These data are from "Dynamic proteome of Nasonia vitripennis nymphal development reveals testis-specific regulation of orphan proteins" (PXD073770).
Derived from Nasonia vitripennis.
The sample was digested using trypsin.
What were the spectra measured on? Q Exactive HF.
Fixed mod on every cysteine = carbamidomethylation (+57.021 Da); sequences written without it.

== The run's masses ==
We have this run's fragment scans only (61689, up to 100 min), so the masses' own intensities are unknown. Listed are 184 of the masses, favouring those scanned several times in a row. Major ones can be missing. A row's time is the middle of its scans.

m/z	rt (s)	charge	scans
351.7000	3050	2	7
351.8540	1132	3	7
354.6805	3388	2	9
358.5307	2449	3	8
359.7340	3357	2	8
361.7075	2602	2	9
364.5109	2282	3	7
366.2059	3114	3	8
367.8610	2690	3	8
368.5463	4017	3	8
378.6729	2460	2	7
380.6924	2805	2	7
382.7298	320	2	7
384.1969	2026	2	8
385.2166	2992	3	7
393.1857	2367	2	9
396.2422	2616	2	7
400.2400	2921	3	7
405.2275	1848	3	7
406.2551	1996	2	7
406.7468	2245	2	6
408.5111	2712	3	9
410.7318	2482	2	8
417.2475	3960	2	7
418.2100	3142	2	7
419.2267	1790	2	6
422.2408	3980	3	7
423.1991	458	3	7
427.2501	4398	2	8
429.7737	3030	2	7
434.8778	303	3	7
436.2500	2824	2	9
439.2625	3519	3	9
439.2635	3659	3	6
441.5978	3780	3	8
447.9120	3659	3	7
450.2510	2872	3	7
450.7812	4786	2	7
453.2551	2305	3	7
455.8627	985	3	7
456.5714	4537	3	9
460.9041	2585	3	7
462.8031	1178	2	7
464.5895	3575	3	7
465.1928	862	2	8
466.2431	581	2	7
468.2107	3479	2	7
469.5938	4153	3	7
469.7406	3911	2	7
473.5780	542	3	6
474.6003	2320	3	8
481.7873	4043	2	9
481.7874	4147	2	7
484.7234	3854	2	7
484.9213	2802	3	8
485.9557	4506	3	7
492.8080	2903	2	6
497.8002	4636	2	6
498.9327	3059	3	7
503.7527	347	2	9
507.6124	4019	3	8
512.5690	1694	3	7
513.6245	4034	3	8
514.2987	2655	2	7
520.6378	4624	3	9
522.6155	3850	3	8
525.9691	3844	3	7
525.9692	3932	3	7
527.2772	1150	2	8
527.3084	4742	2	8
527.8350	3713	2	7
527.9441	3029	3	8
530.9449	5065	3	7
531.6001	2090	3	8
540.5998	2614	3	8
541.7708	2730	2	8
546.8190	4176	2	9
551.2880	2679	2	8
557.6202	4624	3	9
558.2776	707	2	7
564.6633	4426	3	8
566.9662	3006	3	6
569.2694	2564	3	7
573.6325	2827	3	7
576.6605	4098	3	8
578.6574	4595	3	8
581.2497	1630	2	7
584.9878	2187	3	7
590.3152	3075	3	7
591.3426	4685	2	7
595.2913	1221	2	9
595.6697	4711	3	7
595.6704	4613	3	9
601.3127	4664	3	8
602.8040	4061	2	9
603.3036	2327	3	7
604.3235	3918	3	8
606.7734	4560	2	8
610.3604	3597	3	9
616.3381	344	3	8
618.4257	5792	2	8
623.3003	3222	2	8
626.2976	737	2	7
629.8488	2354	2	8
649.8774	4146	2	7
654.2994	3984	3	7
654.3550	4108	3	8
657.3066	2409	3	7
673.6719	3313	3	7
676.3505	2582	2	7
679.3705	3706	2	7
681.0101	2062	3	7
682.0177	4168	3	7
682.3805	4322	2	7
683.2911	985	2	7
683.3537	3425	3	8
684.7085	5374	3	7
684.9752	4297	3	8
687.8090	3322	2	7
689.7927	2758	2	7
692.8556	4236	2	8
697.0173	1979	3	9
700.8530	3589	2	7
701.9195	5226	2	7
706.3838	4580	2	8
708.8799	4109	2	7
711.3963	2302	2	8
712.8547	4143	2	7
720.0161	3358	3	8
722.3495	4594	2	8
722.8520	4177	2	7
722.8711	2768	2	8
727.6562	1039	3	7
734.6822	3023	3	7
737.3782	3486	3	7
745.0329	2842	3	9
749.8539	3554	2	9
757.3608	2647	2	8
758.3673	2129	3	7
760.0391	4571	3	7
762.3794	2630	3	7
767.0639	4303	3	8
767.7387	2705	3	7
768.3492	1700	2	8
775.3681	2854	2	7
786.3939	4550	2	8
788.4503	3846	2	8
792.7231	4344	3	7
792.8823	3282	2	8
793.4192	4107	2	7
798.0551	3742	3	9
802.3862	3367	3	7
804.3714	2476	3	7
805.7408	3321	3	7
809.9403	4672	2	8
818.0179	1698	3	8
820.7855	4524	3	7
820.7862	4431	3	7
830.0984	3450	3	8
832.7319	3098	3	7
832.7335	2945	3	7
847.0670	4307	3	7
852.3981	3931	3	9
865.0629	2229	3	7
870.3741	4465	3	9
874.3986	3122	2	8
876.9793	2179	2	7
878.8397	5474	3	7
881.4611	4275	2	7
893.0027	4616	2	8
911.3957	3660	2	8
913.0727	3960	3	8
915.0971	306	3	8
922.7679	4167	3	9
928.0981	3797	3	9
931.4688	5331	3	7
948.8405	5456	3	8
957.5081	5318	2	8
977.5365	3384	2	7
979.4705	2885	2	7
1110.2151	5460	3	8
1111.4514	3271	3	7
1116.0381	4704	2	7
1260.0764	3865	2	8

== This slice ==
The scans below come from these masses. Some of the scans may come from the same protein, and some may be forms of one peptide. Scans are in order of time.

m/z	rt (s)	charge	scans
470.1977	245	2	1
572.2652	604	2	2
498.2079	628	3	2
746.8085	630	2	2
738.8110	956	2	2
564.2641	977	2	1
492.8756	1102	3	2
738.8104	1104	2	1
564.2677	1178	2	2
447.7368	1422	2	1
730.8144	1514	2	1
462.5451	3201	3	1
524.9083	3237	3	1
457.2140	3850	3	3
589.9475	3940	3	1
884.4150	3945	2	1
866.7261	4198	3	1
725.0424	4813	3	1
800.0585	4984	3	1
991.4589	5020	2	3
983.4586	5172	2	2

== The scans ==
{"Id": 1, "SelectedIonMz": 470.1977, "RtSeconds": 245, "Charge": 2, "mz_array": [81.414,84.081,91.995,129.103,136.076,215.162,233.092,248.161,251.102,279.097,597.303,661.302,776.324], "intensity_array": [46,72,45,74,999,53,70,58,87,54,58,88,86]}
Assignment: YDM[+15.9949]EHTK
Reliability: 99%
From: Uncharacterized protein (A0A7M7TCF4)
Peak labels: y2 +TK 248.161, y5 +M[+15.9949]EH 661.302, y6 +D 776.324, b2 +YD 279.097, y1-H2O 129.103, y5-CH4SO 597.303, a2 251.102, immonium K-NH3 84.081, immonium Y 136.076

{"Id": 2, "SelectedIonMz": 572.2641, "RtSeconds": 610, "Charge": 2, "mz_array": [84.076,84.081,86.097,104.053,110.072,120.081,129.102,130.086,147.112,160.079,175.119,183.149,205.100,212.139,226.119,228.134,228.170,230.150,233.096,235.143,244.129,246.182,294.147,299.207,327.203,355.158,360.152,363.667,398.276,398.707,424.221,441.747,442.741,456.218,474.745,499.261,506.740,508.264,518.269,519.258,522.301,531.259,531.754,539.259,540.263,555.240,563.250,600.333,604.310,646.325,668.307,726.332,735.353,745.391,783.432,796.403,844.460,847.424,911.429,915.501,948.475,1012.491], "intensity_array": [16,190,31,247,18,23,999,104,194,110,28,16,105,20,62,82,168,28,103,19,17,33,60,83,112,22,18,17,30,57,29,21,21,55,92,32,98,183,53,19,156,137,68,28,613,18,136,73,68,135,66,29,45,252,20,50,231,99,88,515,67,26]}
Assignment: MTDKNM[+15.9949]LM[+15.9949]K
Reliability: 99%
From: Uncharacterized protein (A0A7M7TCF4)
Peak labels: y1 +K 147.112, y2 +M[+15.9949] 294.147, y5 +NM[+15.9949]L 668.307, y6 +K 796.403, y6²⁺ 398.707, y7 +D 911.429, y7²⁺ 456.218, y8²⁺ +T 506.740, b2 +MT 233.096, y1-H2O 129.102, y1-NH3 130.086, y2-CH4SO 230.150, y5-CH4SO 604.310, y7-CH4SO²⁺ 424.221, y8-CH4SO 948.475, y8-CH4SO²⁺ 474.745, a2 205.100, prec-CH4SO²⁺ 540.263, immonium K-NH3 84.081, immonium L/I 86.097, immonium M 104.053

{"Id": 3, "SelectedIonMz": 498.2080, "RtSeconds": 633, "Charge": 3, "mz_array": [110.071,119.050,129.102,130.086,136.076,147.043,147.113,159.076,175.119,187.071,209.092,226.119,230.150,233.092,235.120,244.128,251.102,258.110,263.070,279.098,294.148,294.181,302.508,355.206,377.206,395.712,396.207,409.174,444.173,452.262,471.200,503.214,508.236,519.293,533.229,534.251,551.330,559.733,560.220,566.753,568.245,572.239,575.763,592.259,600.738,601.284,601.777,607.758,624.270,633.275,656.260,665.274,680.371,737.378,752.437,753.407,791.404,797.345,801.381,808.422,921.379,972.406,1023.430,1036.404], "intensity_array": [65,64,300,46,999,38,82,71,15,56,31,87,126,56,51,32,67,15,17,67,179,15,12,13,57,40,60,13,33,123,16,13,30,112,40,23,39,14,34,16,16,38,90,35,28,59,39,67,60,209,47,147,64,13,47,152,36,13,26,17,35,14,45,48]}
Assignment: YDM[+15.9949]EHTKYDM[+15.9949]K
Reliability: 99%
From: Uncharacterized protein (A0A7M7TCF4)
Peak labels: y1 +K 147.113, y2 +M[+15.9949] 294.148, y3 +D 409.174, y4 +Y 572.239, y6 +TK 801.381, y8²⁺ +EH 534.251, y9²⁺ +M[+15.9949] 607.758, y10²⁺ +D 665.274, b2 +YD 279.098, b7 921.379, y1-H2O 129.102, y1-NH3 130.086, y2-CH4SO 230.150, y6-CH4SO 737.378, y9-CH4SO²⁺ 575.763, y10-CH4SO²⁺ 633.275, a2 251.102, int DM[+15.9949] 263.070, immonium H 110.071, immonium Y 136.076

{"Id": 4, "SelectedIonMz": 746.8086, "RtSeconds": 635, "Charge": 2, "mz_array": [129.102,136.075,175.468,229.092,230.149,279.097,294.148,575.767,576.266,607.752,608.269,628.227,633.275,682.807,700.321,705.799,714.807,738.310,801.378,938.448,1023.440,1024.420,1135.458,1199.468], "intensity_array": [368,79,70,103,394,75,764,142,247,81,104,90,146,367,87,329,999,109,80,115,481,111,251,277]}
The same neutral mass as scan 3, in a different charge state and at about the same time. Shared peaks include that scan's b2, y2, y6 and y9²⁺.
Assignment: YDM[+15.9949]EHTKYDM[+15.9949]K
Reliability: 99%
From: Uncharacterized protein (A0A7M7TCF4)
Peak labels: y2 +M[+15.9949]K 294.148, y5 +KYD 700.321, y6 +T 801.378, y7 +H 938.448, y9²⁺ +M[+15.9949]E 607.752, b2 +YD 279.097, b9 1199.468, y1-H2O 129.102, y2-CH4SO 230.149, b9-CH4SO 1135.458, prec-CH4SO²⁺ 714.807, immonium Y 136.075

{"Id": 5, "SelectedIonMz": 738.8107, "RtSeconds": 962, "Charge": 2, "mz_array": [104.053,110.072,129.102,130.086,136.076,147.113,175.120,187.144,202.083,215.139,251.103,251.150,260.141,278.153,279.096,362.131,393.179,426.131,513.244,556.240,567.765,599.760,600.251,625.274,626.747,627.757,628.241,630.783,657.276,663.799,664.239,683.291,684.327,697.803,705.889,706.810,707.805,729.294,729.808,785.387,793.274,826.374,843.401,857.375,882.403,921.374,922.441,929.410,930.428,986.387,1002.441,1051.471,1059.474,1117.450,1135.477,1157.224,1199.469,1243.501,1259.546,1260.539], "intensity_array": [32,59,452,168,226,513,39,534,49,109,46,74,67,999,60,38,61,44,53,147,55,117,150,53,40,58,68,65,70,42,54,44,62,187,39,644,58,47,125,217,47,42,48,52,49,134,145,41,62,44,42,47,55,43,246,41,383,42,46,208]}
Against scan 3, the neutral mass is about 16.00 Da lighter. Shared peaks include that scan's b2, b7 and y1. Moved by the same mass, divided by the ion's charge: scan 3's y2 to 278.153, y3 to 393.179, y4 to 556.240, y6 to 785.387, y9²⁺ to 599.760.
Assignment: YDM[+15.9949]EHTKYDMK
Reliability: 99%
From: Uncharacterized protein (A0A7M7TCF4)
Peak labels: y1 +K 147.113, y2 +M 278.153, y3 +D 393.179, y4 +Y 556.240, y5 +K 684.327, y6 +T 785.387, y7 +H 922.441, y8 +E 1051.471, y9²⁺ +M[+15.9949] 599.760, y10²⁺ +D 657.276, b2 +YD 279.096, b3 +M[+15.9949] 426.131, b6 +EHT 793.274, b7 +K 921.374, b9 +YD 1199.469, y1-H2O 129.102, y1-NH3 130.086, y2-H2O 260.141, y9-CH4SO²⁺ 567.765, y10-CH4SO²⁺ 625.274, b3-CH4SO 362.131, b7-CH4SO 857.375, a2 251.103, prec-CH4SO²⁺ 706.810, prec-H2O²⁺ 729.808, immonium M 104.053, immonium H 110.072, immonium Y 136.076

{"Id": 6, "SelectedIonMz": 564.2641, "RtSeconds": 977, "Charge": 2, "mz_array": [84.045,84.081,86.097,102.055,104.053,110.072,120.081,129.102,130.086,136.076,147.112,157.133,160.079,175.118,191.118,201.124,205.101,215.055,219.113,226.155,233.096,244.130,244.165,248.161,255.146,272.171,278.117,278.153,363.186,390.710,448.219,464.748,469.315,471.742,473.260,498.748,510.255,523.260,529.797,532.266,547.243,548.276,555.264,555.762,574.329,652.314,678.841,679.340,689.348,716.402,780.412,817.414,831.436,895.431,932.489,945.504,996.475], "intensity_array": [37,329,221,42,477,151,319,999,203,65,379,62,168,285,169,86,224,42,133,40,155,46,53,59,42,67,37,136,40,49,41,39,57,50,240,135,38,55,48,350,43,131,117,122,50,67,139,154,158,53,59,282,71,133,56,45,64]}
Compared with scan 2, the neutral mass is about 16.00 Da lighter. Recurring here: scan 2's b2 and y1. Moved by the same mass, divided by the ion's charge: that scan's y2 to 278.153, y5 to 652.314, y6 to 780.412, y6²⁺ to 390.710, y7 to 895.431.
Assignment: MTDKNM[+15.9949]LMK
Reliability: 95%
From: Uncharacterized protein (A0A7M7TCF4)
Peak labels: y1 +K 147.112, y2 +M 278.153, y5 +NM[+15.9949]L 652.314, y6 +K 780.412, y6²⁺ 390.710, y7 +D 895.431, y7²⁺ 448.219, y8 +T 996.475, y8²⁺ 498.748, b2 +MT 233.096, y1-H2O 129.102, y1-NH3 130.086, y7-CH4SO 831.436, y8-CH4SO 932.489, a2 205.101, prec-CH4SO²⁺ 532.266, prec-H2O²⁺ 555.264, prec-NH3²⁺ 555.762, immonium K-NH3 84.081, immonium L/I 86.097, immonium M 104.053

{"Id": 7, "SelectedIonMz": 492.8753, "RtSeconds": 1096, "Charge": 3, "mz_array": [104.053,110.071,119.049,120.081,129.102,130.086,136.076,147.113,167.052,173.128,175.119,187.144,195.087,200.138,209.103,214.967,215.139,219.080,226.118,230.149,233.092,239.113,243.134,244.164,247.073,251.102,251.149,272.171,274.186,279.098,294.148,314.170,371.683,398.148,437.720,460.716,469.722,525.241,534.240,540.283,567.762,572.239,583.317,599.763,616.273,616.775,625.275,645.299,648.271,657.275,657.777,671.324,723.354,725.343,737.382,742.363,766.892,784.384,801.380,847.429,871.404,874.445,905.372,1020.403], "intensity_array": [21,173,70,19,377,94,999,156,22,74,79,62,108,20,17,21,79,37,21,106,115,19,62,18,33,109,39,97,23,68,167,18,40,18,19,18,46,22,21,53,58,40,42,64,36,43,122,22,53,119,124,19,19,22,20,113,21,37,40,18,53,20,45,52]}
Same neutral mass as scan 5, in a different charge state, but 2 min later. A modification may sit on another residue here, which would move the fragments between the two sites. Shared peaks include that scan's b2, y1, y9²⁺ and y10²⁺.
Assignment: YDMEHTKYDM[+15.9949]K
Reliability: 99%
From: Uncharacterized protein (A0A7M7TCF4)
Peak labels: y1 +K 147.113, y2 +M[+15.9949] 294.148, y4 +YD 572.239, y6 +TK 801.380, y7²⁺ +H 469.722, y8²⁺ +E 534.240, y9²⁺ +M 599.763, y10²⁺ +D 657.275, b2 +YD 279.098, b7 905.372, y1-H2O 129.102, y1-NH3 130.086, y2-CH4SO 230.149, y6-CH4SO 737.382, y7-CH4SO 874.445, y7-CH4SO²⁺ 437.720, y7-H2O²⁺ 460.716, y8-H2O²⁺ 525.241, y9-CH4SO²⁺ 567.762, y10-CH4SO²⁺ 625.275, y10-H2O²⁺ 648.271, a2 251.102, int DM-CO 219.080, int HT 239.113, int DM 247.073, int MEH 398.148, immonium M 104.053, immonium H 110.071, immonium Y 136.076, y10²⁺ isotope 657.777

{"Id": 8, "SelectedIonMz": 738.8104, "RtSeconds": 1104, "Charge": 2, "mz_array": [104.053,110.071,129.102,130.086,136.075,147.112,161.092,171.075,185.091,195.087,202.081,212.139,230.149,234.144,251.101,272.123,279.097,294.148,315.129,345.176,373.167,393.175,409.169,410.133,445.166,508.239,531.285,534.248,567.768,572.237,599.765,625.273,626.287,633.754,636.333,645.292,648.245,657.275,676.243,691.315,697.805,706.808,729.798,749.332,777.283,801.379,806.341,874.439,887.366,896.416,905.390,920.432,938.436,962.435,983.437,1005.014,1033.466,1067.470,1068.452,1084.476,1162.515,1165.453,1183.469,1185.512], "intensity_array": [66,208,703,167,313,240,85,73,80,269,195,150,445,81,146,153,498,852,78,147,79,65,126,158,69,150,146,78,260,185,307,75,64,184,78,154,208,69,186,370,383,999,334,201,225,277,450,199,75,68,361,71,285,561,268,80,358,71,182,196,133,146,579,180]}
The same precursor as scan 5, but 2 min later. A modification may sit on another residue here, which would move the fragments between the two sites. Shared peaks include scan 5's b2, y1, y9²⁺ and y10²⁺.
Assignment: YDMEHTKYDM[+15.9949]K
Reliability: 99%
From: Uncharacterized protein (A0A7M7TCF4)
Peak labels: y1 +K 147.112, y2 +M[+15.9949] 294.148, y3 +D 409.169, y4 +Y 572.237, y6 +TK 801.379, y7 +H 938.436, y8 +E 1067.470, y8²⁺ 534.248, y9²⁺ +M 599.765, y10²⁺ +D 657.275, b2 +YD 279.097, b3 +M 410.133, b5 +EH 676.243, b6 +T 777.283, b7 +K 905.390, b8 +Y 1068.452, b9 +D 1183.469, y1-H2O 129.102, y1-NH3 130.086, y2-CH4SO 230.149, y3-CH4SO 345.176, y4-CH4SO 508.239, y5-CH4SO 636.333, y7-CH4SO 874.439, y7-H2O 920.432, y9-CH4SO²⁺ 567.768, y10-CH4SO²⁺ 625.273, b7-H2O 887.366, b9-H2O 1165.453, a2 251.101, a5 648.245, prec-CH4SO²⁺ 706.808, prec-H2O²⁺ 729.798, immonium M 104.053, immonium H 110.071, immonium Y 136.075
Likely also present: NSNEAGVDCPSTAR (2+, m/z 739.32): b2 202.081, b4 445.166, y5 531.285, y6 691.315, y7 806.341, y9 962.435, y10 1033.466, y11 1162.515

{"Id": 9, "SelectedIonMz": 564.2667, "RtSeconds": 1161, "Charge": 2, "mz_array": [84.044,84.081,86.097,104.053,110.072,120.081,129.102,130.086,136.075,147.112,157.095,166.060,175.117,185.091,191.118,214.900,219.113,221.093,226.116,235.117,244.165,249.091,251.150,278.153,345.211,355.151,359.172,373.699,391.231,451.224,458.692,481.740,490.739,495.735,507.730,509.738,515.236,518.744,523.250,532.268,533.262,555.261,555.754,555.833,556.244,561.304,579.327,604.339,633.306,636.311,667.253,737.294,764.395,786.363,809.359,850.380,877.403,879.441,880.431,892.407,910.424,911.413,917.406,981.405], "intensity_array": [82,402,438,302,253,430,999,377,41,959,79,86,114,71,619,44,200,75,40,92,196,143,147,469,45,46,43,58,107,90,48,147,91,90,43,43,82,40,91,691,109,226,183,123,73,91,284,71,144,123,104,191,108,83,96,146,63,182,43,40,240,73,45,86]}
Assignment: M[+15.9949]TDKNMLMK
Reliability: 99%
From: Uncharacterized protein (A0A7M7TCF4)
Peak labels: y1 +K 147.112, y2 +M 278.153, y3 +L 391.231, y5 +NM 636.311, y7 +DK 879.441, y8²⁺ +T 490.739, b2 +M[+15.9949]T 249.091, b6 737.294, b7 +L 850.380, b8 +M 981.405, y1-H2O 129.102, y1-NH3 130.086, y8-H2O²⁺ 481.740, b2-CH4SO 185.091, a2 221.093, prec-CH4SO²⁺ 532.268, prec-H2O²⁺ 555.261, prec-NH3²⁺ 555.754, int NML 359.172, immonium K-NH3 84.081, immonium L/I 86.097, immonium M 104.053

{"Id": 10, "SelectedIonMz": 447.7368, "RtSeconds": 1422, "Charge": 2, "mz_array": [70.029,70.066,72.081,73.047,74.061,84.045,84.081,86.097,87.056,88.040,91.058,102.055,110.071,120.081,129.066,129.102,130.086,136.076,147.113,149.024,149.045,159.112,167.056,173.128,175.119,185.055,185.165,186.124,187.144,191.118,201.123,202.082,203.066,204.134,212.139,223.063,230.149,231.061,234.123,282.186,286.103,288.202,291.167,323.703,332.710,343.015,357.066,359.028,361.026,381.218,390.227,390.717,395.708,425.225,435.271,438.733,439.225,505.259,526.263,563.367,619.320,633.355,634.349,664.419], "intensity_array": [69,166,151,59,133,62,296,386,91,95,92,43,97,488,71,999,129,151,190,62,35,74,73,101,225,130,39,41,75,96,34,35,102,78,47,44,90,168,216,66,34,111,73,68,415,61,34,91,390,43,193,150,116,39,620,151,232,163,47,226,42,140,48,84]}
Assignment: DDTKFIR
Reliability: 99%
From: Uncharacterized protein (A0A7M7TCF4)
Peak labels: y1 +R 175.119, y2 +I 288.202, y3 +F 435.271, y4 +K 563.367, y4²⁺ 282.186, y5 +T 664.419, y5²⁺ 332.710, y6²⁺ +D 390.227, b2 +DD 231.061, y5-H2O²⁺ 323.703, y6-H2O²⁺ 381.218, a1 88.040, a2 203.066, prec-H2O²⁺ 438.733, prec-NH3²⁺ 439.225, int TK-H2O 212.139, int TK 230.149, immonium T 74.061, immonium K-NH3 84.081, immonium L/I 86.097, immonium F 120.081

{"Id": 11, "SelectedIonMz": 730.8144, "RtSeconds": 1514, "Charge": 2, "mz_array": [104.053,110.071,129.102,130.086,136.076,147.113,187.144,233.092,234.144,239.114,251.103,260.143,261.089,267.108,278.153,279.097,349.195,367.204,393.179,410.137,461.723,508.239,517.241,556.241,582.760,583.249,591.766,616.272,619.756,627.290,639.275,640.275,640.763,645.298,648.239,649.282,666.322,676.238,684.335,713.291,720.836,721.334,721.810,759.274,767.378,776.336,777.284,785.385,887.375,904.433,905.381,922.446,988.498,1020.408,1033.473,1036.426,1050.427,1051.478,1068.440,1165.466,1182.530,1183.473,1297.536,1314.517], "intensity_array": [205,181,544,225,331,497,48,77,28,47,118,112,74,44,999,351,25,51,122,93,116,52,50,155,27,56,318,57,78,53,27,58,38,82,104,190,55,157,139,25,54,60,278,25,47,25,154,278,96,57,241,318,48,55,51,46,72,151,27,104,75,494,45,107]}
Relative to scan 7, this peptide measures about 15.99 Da lighter. The peaks in common include scan 7's b2, b7 and y1. Moved by the same mass, divided by the ion's charge: scan 7's y2 to 278.153, y4 to 556.241, y6 to 785.385, y7²⁺ to 461.723, y9²⁺ to 591.766.
Assignment: YDMEHTKYDMK
Reliability: 99%
From: Uncharacterized protein (A0A7M7TCF4)
Peak labels: y1 +K 147.113, y2 +M 278.153, y3 +D 393.179, y4 +Y 556.241, y5 +K 684.335, y6 +T 785.385, y7 +H 922.446, y7²⁺ 461.723, y8 +E 1051.478, y9 +M 1182.530, y9²⁺ 591.766, y10 +D 1297.536, y10²⁺ 649.282, b2 +YD 279.097, b3 +M 410.137, b5 +EH 676.238, b6 +T 777.284, b7 +K 905.381, b8 +Y 1068.440, b9 +D 1183.473, b10 +M 1314.517, y1-H2O 129.102, y1-NH3 130.086, y2-H2O 260.143, y5-H2O 666.322, y6-H2O 767.378, y7-H2O 904.433, y8-H2O 1033.473, y8-H2O²⁺ 517.241, y9-H2O²⁺ 582.760, y9-NH3²⁺ 583.249, y10-H2O²⁺ 640.275, y10-NH3²⁺ 640.763, b2-H2O 261.089, b6-H2O 759.274, b7-H2O 887.375, b8-H2O 1050.427, b9-H2O 1165.466, a2 251.103, a5 648.239, prec-H2O²⁺ 721.810, int HT 239.114, int EH 267.108, int TKYD 508.239, immonium M 104.053, immonium H 110.071, immonium Y 136.076

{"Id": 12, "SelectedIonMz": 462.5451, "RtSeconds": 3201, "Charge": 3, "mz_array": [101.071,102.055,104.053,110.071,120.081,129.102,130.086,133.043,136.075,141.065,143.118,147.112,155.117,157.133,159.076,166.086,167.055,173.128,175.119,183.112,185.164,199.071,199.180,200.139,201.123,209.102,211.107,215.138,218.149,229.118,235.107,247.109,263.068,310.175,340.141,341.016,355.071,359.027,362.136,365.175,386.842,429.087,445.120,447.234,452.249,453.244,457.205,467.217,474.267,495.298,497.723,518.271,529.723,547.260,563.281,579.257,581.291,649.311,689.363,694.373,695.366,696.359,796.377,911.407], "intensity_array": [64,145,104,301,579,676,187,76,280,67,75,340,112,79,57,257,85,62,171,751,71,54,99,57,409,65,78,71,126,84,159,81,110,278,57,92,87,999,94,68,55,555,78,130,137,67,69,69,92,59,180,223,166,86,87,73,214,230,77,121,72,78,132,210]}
Assignment: EVVM[+15.9949]DFMAHYK
Reliability: 99%
From: Uncharacterized protein (A0A7M7TCF4)
Peak labels: y1 +K 147.112, y2 +Y 310.175, y3 +H 447.234, y4 +A 518.271, y5 +M 649.311, y6 +F 796.377, y7 +D 911.407, y8²⁺ +M[+15.9949] 529.723, y9²⁺ +V 579.257, b2 +EV 229.118, y1-H2O 129.102, y1-NH3 130.086, y8-CH4SO²⁺ 497.723, y9-CH4SO²⁺ 547.260, b2-H2O 211.107, a1 102.055, a2 201.123, int MAH 340.141, int VM[+15.9949]D 362.136, immonium M 104.053, immonium H 110.071, immonium F 120.081, immonium Y 136.075
Likely also present: IKLSSCLESFAK (3+, m/z 461.58): y2 218.149, y4 452.249, y5 581.291, b6 689.363, y6 694.373

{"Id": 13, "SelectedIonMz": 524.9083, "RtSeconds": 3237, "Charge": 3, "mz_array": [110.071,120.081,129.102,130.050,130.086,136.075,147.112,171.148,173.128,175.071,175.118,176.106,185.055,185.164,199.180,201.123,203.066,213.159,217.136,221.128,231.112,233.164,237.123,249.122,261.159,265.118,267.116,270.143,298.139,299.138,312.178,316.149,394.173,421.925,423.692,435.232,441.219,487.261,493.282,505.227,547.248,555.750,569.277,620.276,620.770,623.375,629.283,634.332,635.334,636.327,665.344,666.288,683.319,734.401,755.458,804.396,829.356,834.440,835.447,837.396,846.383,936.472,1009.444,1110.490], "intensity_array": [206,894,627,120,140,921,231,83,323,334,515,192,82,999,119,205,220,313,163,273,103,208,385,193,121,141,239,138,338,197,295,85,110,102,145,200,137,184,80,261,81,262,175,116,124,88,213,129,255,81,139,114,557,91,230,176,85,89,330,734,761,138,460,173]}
Assignment: DSIFTYYNQEHR
Reliability: 99%
From: Uncharacterized protein (A0A7M7TCF4)
Peak labels: y1 +R 175.118, y2 +H 312.178, y3 +E 441.219, y4 +Q 569.277, y5 +N 683.319, y6 +Y 846.383, y6²⁺ 423.692, y7 +Y 1009.444, y7²⁺ 505.227, y8 +T 1110.490, y8²⁺ 555.750, y9²⁺ +F 629.283, b2 +DS 203.066, b3 +I 316.149, y5-NH3 666.288, y6-NH3 829.356, y9-H2O²⁺ 620.276, y9-NH3²⁺ 620.770, b2-H2O 185.055, b3-H2O 298.139, a2 175.071, int SI-CO 173.128, int SI 201.123, int FT-CO 221.128, int FT-H2O 231.112, int IF-CO 233.164, int TY-CO 237.123, int FT 249.122, int IF 261.159, int TY 265.118, immonium H 110.071, immonium F 120.081, immonium Y 136.075

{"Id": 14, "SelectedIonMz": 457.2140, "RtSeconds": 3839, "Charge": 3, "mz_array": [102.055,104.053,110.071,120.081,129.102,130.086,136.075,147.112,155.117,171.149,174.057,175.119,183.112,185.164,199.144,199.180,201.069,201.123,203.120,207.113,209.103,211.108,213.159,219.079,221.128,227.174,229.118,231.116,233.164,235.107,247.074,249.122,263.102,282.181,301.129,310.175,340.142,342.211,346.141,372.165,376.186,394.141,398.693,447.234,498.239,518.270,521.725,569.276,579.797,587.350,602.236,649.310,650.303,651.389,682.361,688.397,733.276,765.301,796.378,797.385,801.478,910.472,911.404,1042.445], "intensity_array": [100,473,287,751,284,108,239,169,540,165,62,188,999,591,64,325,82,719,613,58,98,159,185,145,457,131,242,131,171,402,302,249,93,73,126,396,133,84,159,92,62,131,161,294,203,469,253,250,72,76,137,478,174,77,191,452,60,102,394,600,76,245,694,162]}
Compared with scan 12, the neutral mass is about 15.99 Da lighter. Shared peaks include that scan's b2, y1, y2, y3, y4, y5, y6 and y7. Moved by the same mass, divided by the ion's charge: that scan's y8²⁺ to 521.725.
Assignment: EVVMDFMAHYK
Reliability: 99%
From: Uncharacterized protein (A0A7M7TCF4)
Peak labels: y1 +K 147.112, y2 +Y 310.175, y3 +H 447.234, y4 +A 518.270, y5 +M 649.310, y6 +F 796.378, y6²⁺ 398.693, y7 +D 911.404, y8 +M 1042.445, y8²⁺ 521.725, b2 +EV 229.118, y1-H2O 129.102, y1-NH3 130.086, b2-H2O 211.108, a1 102.055, a2 201.123, int MAH 340.142, int VMD 346.141, int AHY 372.165, int MDF 394.141, immonium M 104.053, immonium H 110.071, immonium F 120.081, immonium Y 136.075
Likely also present: VITFIDLAGHER (3+, m/z 457.59): y1 175.119, b2 213.159, y4 498.239, y5 569.276, y6 682.361, y7 797.385, y8 910.472

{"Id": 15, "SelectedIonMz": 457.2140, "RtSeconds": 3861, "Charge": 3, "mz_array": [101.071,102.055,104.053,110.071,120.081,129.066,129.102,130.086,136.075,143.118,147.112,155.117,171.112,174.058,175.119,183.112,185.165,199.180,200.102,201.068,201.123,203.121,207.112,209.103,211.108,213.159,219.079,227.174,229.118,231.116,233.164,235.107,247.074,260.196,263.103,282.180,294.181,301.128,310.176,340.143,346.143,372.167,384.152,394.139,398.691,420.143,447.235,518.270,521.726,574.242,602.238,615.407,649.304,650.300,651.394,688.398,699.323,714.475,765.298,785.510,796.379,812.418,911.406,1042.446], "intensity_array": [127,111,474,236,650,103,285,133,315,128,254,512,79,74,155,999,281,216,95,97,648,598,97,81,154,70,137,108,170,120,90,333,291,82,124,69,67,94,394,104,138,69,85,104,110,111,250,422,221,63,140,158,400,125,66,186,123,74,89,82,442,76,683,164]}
Same precursor as scan 14 and at about the same time. The peaks in common include that scan's y3, y4, y5, y6, y6²⁺, y7, y8 and y8²⁺.
Assignment: EVVMDFMAHYK
Reliability: 99%
From: Uncharacterized protein (A0A7M7TCF4)
Peak labels: y1 +K 147.112, y2 +Y 310.176, y3 +H 447.235, y4 +A 518.270, y5 +M 649.304, y6 +F 796.379, y6²⁺ 398.691, y7 +D 911.406, y8 +M 1042.446, y8²⁺ 521.726, b2 +EV 229.118, y1-H2O 129.102, y1-NH3 130.086, b2-H2O 211.108, a1 102.055, a2 201.123, int VM-CO 203.121, int AH 209.103, int MD-CO 219.079, int VM 231.116, int DF-CO 235.107, int MD 247.074, int DF 263.103, int HY 301.128, int MAH 340.143, int VMD 346.143, int AHY 372.167, int MDF 394.139, immonium M 104.053, immonium H 110.071, immonium F 120.081, immonium Y 136.075

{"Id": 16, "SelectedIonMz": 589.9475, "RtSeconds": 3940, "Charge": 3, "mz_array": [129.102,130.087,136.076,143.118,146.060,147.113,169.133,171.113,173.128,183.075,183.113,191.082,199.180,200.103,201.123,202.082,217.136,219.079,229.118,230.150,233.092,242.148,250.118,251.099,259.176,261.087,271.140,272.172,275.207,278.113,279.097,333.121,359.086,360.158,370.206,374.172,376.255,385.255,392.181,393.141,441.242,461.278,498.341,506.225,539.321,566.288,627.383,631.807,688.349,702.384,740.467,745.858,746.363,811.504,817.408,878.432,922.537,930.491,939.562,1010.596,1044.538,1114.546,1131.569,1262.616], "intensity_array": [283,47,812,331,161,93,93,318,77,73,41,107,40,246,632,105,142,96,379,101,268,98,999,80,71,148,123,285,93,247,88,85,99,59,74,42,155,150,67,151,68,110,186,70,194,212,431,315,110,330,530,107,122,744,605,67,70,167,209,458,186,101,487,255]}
Assignment: NYDIMSNIDYYTKK
Reliability: 99%
From: Uncharacterized protein (A0A7M7TCF4)
Peak labels: y1 +K 147.113, y2 +K 275.207, y3 +T 376.255, y4 +Y 539.321, y5 +Y 702.384, y6 +D 817.408, y7 +I 930.491, y8 +N 1044.538, y9 +S 1131.569, y9²⁺ 566.288, y10 +M 1262.616, y10²⁺ 631.807, y11²⁺ +I 688.349, y12²⁺ +D 745.858, b2 +NY 278.113, b3 +D 393.141, b4 +I 506.225, y1-H2O 129.102, y1-NH3 130.087, y9-NH3 1114.546, b2-NH3 261.087, a2 250.118, int DI-CO 201.123, int SN 202.082, int MS 219.079, int DI 229.118, int TK 230.150, int YD 279.097, int MSN 333.121, int DIM 360.158, int YDI 392.181, immonium Y 136.076, y12²⁺ isotope 746.363
Likely also present: AVAQALEIIPR (2+, m/z 590.86): b2 171.113, b3 242.148, y2 272.172, b4 370.206, y3 385.255, b5 441.242, y4 498.341, y5 627.383, y6 740.467, y7 811.504, y8 939.562, y9 1010.596

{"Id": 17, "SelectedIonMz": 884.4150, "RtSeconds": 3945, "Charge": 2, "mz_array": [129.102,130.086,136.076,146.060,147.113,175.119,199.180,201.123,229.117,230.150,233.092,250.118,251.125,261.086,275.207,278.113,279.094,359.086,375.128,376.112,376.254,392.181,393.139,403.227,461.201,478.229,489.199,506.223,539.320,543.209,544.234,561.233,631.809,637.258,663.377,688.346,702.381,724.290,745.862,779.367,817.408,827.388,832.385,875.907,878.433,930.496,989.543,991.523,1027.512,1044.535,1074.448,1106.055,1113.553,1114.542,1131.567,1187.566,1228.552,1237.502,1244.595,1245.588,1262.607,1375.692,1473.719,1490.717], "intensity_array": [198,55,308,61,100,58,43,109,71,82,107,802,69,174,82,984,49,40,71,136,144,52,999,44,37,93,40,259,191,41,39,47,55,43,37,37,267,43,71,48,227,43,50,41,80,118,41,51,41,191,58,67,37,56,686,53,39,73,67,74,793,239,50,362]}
Same neutral mass as scan 16, in a different charge state and at about the same time. Shared peaks include scan 16's y6, y7, y8, y9, y10, y10²⁺, y11²⁺ and y12²⁺.
Assignment: NYDIMSNIDYYTKK
Reliability: 99%
From: Uncharacterized protein (A0A7M7TCF4)
Peak labels: y1 +K 147.113, y2 +K 275.207, y3 +T 376.254, y4 +Y 539.320, y5 +Y 702.381, y6 +D 817.408, y7 +I 930.496, y8 +N 1044.535, y9 +S 1131.567, y10 +M 1262.607, y10²⁺ 631.809, y11 +I 1375.692, y11²⁺ 688.346, y12 +D 1490.717, y12²⁺ 745.862, y13²⁺ +Y 827.388, b2 +NY 278.113, b3 +D 393.139, b4 +I 506.223, b5 +M 637.258, b6 +S 724.290, y1-H2O 129.102, y1-NH3 130.086, y8-NH3 1027.512, y9-H2O 1113.553, y9-NH3 1114.542, y10-H2O 1244.595, y10-NH3 1245.588, b2-NH3 261.086, b3-H2O 375.128, b3-NH3 376.112, b4-NH3 489.199, a2 250.118, a4 478.229, prec-NH3²⁺ 875.907, int DI-CO 201.123, int DI 229.117, int TK 230.150, int YDI 392.181, int DYYT 543.209, immonium Y 136.076

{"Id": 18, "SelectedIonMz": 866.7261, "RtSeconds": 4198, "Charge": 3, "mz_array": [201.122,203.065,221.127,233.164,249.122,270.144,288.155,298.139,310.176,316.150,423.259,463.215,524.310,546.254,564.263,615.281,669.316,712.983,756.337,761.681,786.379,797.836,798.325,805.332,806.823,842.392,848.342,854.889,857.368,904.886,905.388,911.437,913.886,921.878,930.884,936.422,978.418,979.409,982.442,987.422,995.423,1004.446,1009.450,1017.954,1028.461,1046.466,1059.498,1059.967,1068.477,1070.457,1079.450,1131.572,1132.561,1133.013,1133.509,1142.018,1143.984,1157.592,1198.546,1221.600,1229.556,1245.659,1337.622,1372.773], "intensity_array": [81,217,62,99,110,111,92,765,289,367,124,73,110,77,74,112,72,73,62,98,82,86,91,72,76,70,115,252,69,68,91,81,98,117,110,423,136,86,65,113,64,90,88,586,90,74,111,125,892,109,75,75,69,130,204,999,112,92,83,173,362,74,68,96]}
Against scan 13, this peptide measures about 1025.45 Da heavier. Recurring here: scan 13's b2 and b3. Moved by the same mass, divided by the ion's charge: scan 13's y2 to 1337.622 (y10 here), y6²⁺ to 936.422 (y14²⁺ here), y7²⁺ to 1017.954 (y15²⁺ here), y8²⁺ to 1068.477 (y16²⁺ here), y9²⁺ to 1142.018 (y17²⁺ here).
Assignment: DSIFTYYNQEHREEMMTLYK
Reliability: 99%
From: Uncharacterized protein (A0A7M7TCF4)
Peak labels: y2 +YK 310.176, y3 +L 423.259, y4 +T 524.310, y6 +MM 786.379, y10 1337.622, y10²⁺ 669.316, y13²⁺ +NQE 854.889, y14²⁺ +Y 936.422, y15²⁺ +Y 1017.954, y16²⁺ +T 1068.477, y17²⁺ +F 1142.018, y17³⁺ 761.681, y18²⁺ +I 1198.546, b2 +DS 203.065, b3 +I 316.150, b4 +F 463.215, b5 +T 564.263, b8 +YYN 1004.446, y15-NH3²⁺ 1009.450, y16-NH3²⁺ 1059.967, y17-H2O²⁺ 1133.013, y17-NH3²⁺ 1133.509, b3-H2O 298.139, b5-H2O 546.254, b8-NH3 987.422, b17-H2O²⁺ 1079.450, a3 288.155, int SI 201.122, int FT-CO 221.127, int FT 249.122

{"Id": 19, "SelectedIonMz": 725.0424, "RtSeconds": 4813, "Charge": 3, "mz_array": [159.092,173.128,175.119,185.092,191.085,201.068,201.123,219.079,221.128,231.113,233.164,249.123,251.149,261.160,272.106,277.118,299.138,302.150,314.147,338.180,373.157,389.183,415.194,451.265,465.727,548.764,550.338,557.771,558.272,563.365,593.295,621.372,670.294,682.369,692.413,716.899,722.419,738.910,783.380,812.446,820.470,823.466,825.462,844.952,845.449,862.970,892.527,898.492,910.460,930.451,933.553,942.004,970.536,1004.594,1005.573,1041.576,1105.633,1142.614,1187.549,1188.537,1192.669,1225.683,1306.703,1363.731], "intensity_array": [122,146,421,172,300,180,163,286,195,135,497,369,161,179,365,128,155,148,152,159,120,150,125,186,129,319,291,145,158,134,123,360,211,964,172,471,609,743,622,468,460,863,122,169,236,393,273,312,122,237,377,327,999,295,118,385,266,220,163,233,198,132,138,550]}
Assignment: IHM[+15.9949]NTGLFTTAFTTAVLYR
Reliability: 99%
From: Uncharacterized protein (A0A7M7TCF4)
Peak labels: y1 +R 175.119, y2 +Y 338.180, y3 +L 451.265, y4 +V 550.338, y5 +A 621.372, y6 +T 722.419, y7 +T 823.466, y8 +F 970.536, y9 +A 1041.576, y10 +T 1142.614, b2 +IH 251.149, b6 670.294, b7 +L 783.380, b8 +F 930.451, b8²⁺ 465.727, b10-H2O²⁺ 557.771, b11-H2O²⁺ 593.295, b10-H2O²⁺ isotope 558.272

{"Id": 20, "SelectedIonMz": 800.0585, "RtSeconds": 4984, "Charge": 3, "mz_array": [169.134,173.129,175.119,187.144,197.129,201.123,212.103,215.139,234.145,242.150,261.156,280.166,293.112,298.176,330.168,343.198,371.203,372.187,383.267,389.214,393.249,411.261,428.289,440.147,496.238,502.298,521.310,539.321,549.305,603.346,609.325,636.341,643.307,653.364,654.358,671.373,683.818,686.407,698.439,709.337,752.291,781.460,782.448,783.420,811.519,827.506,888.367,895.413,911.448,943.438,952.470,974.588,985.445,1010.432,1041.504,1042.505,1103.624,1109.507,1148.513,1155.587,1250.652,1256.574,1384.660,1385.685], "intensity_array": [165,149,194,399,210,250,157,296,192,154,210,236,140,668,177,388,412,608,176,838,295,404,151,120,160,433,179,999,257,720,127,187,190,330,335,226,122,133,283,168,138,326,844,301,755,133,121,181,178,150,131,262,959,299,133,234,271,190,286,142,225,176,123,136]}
Assignment: FIRLPAIYEM[+15.9949]YPNMFFDSK
Reliability: 99%
From: Uncharacterized protein (A0A7M7TCF4)
Peak labels: y2 +SK 234.145, y4 +FD 496.238, y5 +F 643.307, y8 +PNM 985.445, y9 +Y 1148.513, b2 +FI 261.156, b6 698.439, b7 +I 811.519, b8 +Y 974.588, b9 +E 1103.624, b10 +M[+15.9949] 1250.652, b15-NH3²⁺ 943.438, int YEM[+15.9949] 440.147

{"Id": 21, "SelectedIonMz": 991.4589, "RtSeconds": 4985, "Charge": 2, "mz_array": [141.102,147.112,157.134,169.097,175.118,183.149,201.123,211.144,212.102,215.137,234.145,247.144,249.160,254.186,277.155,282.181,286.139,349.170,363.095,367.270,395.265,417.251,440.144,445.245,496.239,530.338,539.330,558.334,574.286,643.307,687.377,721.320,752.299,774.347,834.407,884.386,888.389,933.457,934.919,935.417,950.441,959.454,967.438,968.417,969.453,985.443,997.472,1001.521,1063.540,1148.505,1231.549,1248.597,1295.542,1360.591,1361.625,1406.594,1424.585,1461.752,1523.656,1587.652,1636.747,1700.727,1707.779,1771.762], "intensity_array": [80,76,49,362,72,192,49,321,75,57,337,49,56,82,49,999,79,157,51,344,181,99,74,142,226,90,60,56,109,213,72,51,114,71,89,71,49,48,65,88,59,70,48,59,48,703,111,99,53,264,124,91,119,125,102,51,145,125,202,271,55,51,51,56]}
Compared with scan 20, the neutral mass is about 416.25 Da lighter. Recurring here: that scan's y2, y4, y5, y8 and y9. Moved by the same mass: that scan's b6 to 282.181 (b3 here), b7 to 395.265 (b4 here), b9 to 687.377 (b6 here), b10 to 834.407 (b7 here).
Assignment: LPAIYEM[+15.9949]YPNMFFDSK
Reliability: 99%
From: Uncharacterized protein (A0A7M7TCF4)
Peak labels: y1 +K 147.112, y2 +S 234.145, y3 +D 349.170, y4 +F 496.239, y5 +F 643.307, y6 +M 774.347, y7 +N 888.389, y8 +P 985.443, y9 +Y 1148.505, y10 +M[+15.9949] 1295.542, y11 +E 1424.585, y12 +Y 1587.652, y13 +I 1700.727, y14 +A 1771.762, y15²⁺ +P 934.919, b2 +LP 211.144, b3 +A 282.181, b4 +I 395.265, b6 +YE 687.377, b7 +M[+15.9949] 834.407, b8 +Y 997.472, y8-H2O 967.438, y8-NH3 968.417, y10-CH4SO 1231.549, y11-CH4SO 1360.591, y12-CH4SO 1523.656, y14-CH4SO 1707.779, a2 183.149, a3 254.186, a4 367.270, prec-CH4SO²⁺ 959.454, int PA-CO 141.102, int PA 169.097, int PN 212.102, int IY-CO 249.160, int IY 277.155, int PAIY 445.245, int PAIYE 574.286, int PAIYEM[+15.9949] 721.320, y15²⁺ isotope 935.417

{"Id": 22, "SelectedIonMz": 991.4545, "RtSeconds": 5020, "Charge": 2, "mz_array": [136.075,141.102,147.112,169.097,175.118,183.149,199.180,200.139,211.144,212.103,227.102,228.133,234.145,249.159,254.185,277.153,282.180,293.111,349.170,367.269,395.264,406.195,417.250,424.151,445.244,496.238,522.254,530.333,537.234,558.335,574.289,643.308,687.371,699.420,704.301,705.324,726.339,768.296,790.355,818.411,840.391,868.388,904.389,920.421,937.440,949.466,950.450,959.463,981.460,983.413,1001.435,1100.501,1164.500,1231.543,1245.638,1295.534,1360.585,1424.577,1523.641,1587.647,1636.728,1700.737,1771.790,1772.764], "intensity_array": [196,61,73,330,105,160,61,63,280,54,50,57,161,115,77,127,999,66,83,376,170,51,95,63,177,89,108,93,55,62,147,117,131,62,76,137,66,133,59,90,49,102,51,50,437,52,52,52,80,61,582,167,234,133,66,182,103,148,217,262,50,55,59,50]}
The same precursor as scan 21. A modification may sit on another residue here, which would move the fragments between the two sites. Recurring here: that scan's y2, y3, y4, y5, y10, y11, y12 and y13.
Assignment: LPAIYEMYPNM[+15.9949]FFDSK
Reliability: 99%
From: Uncharacterized protein (A0A7M7TCF4)
Peak labels: y1 +K 147.112, y2 +S 234.145, y3 +D 349.170, y4 +F 496.238, y5 +F 643.308, y7 +NM[+15.9949] 904.389, y8 +P 1001.435, y9 +Y 1164.500, y10 +M 1295.534, y11 +E 1424.577, y12 +Y 1587.647, y13 +I 1700.737, b2 +LP 211.144, b3 +A 282.180, b4 +I 395.264, b5 +Y 558.335, b6 +E 687.371, b7 +M 818.411, y6-CH4SO 726.339, y7-CH4SO 840.391, y8-CH4SO 937.440, y9-CH4SO 1100.501, y10-CH4SO 1231.543, y11-CH4SO 1360.585, y12-CH4SO 1523.641, y13-CH4SO 1636.728, b15-CH4SO 1771.790, a2 183.149, a3 254.185, a4 367.269, a5 530.333, int PA-CO 141.102, int PA 169.097, int PN 212.103, int IY-CO 249.159, int IY 277.153, int YE 293.111, int IYE 406.195, int YEM 424.151, int PAIY 445.244, int IYEM 537.234, int PAIYE 574.289, int PAIYEM 705.324, int PNM[+15.9949]FFD 768.296, immonium Y 136.075

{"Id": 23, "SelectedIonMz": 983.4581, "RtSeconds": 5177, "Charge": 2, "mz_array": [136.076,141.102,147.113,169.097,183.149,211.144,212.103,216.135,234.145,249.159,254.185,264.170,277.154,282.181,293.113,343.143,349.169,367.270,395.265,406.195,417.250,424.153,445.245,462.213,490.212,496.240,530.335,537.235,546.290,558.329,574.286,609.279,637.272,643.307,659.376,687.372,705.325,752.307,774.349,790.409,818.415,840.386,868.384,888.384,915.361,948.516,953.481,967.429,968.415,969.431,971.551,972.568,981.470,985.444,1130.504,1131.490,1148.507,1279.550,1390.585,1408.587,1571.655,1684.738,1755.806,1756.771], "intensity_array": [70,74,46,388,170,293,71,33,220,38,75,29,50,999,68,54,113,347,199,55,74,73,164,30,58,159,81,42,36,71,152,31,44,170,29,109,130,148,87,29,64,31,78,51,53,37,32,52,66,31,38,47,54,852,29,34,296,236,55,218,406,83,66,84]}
Relative to scan 22, the neutral mass is about 15.99 Da lighter. The peaks in common include scan 22's b5, b6, b7, y1, y2, y3, y4 and y5. Shifted by that mass: that scan's y7 to 888.384, y8 to 985.444, y9 to 1148.507, y10 to 1279.550, y11 to 1408.587.
Assignment: LPAIYEMYPNMFFDSK
Reliability: 99%
From: Uncharacterized protein (A0A7M7TCF4)
Peak labels: y1 +K 147.113, y2 +S 234.145, y3 +D 349.169, y4 +F 496.240, y5 +F 643.307, y6 +M 774.349, y7 +N 888.384, y8 +P 985.444, y9 +Y 1148.507, y10 +M 1279.550, y11 +E 1408.587, y12 +Y 1571.655, y13 +I 1684.738, b2 +LP 211.144, b3 +A 282.181, b4 +I 395.265, b5 +Y 558.329, b6 +E 687.372, b7 +M 818.415, b8 +Y 981.470, y2-H2O 216.135, y8-H2O 967.429, y8-NH3 968.415, y9-H2O 1130.504, y9-NH3 1131.490, y11-H2O 1390.585, b3-H2O 264.170, a2 183.149, a3 254.185, a4 367.270, a5 530.335, a6 659.376, a8 953.481, int PA-CO 141.102, int PA 169.097, int PN 212.103, int IY-CO 249.159, int IY 277.154, int YE 293.113, int PNM 343.143, int IYE 406.195, int YEM 424.153, int PAIY 445.245, int PNMF 490.212, int IYEM 537.235, int PAIYE 574.286, int PAIYEM 705.325, int PNMFFD 752.307, immonium Y 136.076

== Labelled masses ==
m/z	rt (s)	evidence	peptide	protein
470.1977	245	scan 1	YDM[+15.9949]EHTK	Uncharacterized protein (A0A7M7TCF4)
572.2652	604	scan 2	MTDKNM[+15.9949]LM[+15.9949]K	Uncharacterized protein (A0A7M7TCF4)
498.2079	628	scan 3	YDM[+15.9949]EHTKYDM[+15.9949]K	Uncharacterized protein (A0A7M7TCF4)
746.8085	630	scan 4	YDM[+15.9949]EHTKYDM[+15.9949]K	Uncharacterized protein (A0A7M7TCF4)
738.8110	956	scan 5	YDM[+15.9949]EHTKYDMK	Uncharacterized protein (A0A7M7TCF4)
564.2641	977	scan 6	MTDKNM[+15.9949]LMK	Uncharacterized protein (A0A7M7TCF4)
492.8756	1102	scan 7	YDMEHTKYDM[+15.9949]K	Uncharacterized protein (A0A7M7TCF4)
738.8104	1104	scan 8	YDMEHTKYDM[+15.9949]K	Uncharacterized protein (A0A7M7TCF4)
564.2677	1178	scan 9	M[+15.9949]TDKNMLMK	Uncharacterized protein (A0A7M7TCF4)
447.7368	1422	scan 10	DDTKFIR	Uncharacterized protein (A0A7M7TCF4)
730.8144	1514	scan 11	YDMEHTKYDMK	Uncharacterized protein (A0A7M7TCF4)
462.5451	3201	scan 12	EVVM[+15.9949]DFMAHYK	Uncharacterized protein (A0A7M7TCF4)
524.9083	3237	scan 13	DSIFTYYNQEHR	Uncharacterized protein (A0A7M7TCF4)
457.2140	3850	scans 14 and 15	EVVMDFMAHYK	Uncharacterized protein (A0A7M7TCF4)
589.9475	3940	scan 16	NYDIMSNIDYYTKK	Uncharacterized protein (A0A7M7TCF4)
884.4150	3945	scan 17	NYDIMSNIDYYTKK	Uncharacterized protein (A0A7M7TCF4)
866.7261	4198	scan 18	DSIFTYYNQEHREEMMTLYK	Uncharacterized protein (A0A7M7TCF4)
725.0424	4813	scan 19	IHM[+15.9949]NTGLFTTAFTTAVLYR	Uncharacterized protein (A0A7M7TCF4)
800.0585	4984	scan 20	FIRLPAIYEM[+15.9949]YPNMFFDSK	Uncharacterized protein (A0A7M7TCF4)
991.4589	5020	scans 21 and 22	LPAIYEM[+15.9949]YPNMFFDSK	Uncharacterized protein (A0A7M7TCF4)
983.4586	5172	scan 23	LPAIYEMYPNMFFDSK	Uncharacterized protein (A0A7M7TCF4)

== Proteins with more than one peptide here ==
- Scans 1, 2, 3, 4, 5, 6, 7, 8, 9, 10, 11, 12, 13, 14, 15, 16, 17, 18, 19, 20, 21, 22 and 23: 11 peptides of Uncharacterized protein (A0A7M7TCF4). These scans cover residues 25-44, 71-95, 102-121 and 141-182 of its 782 residues.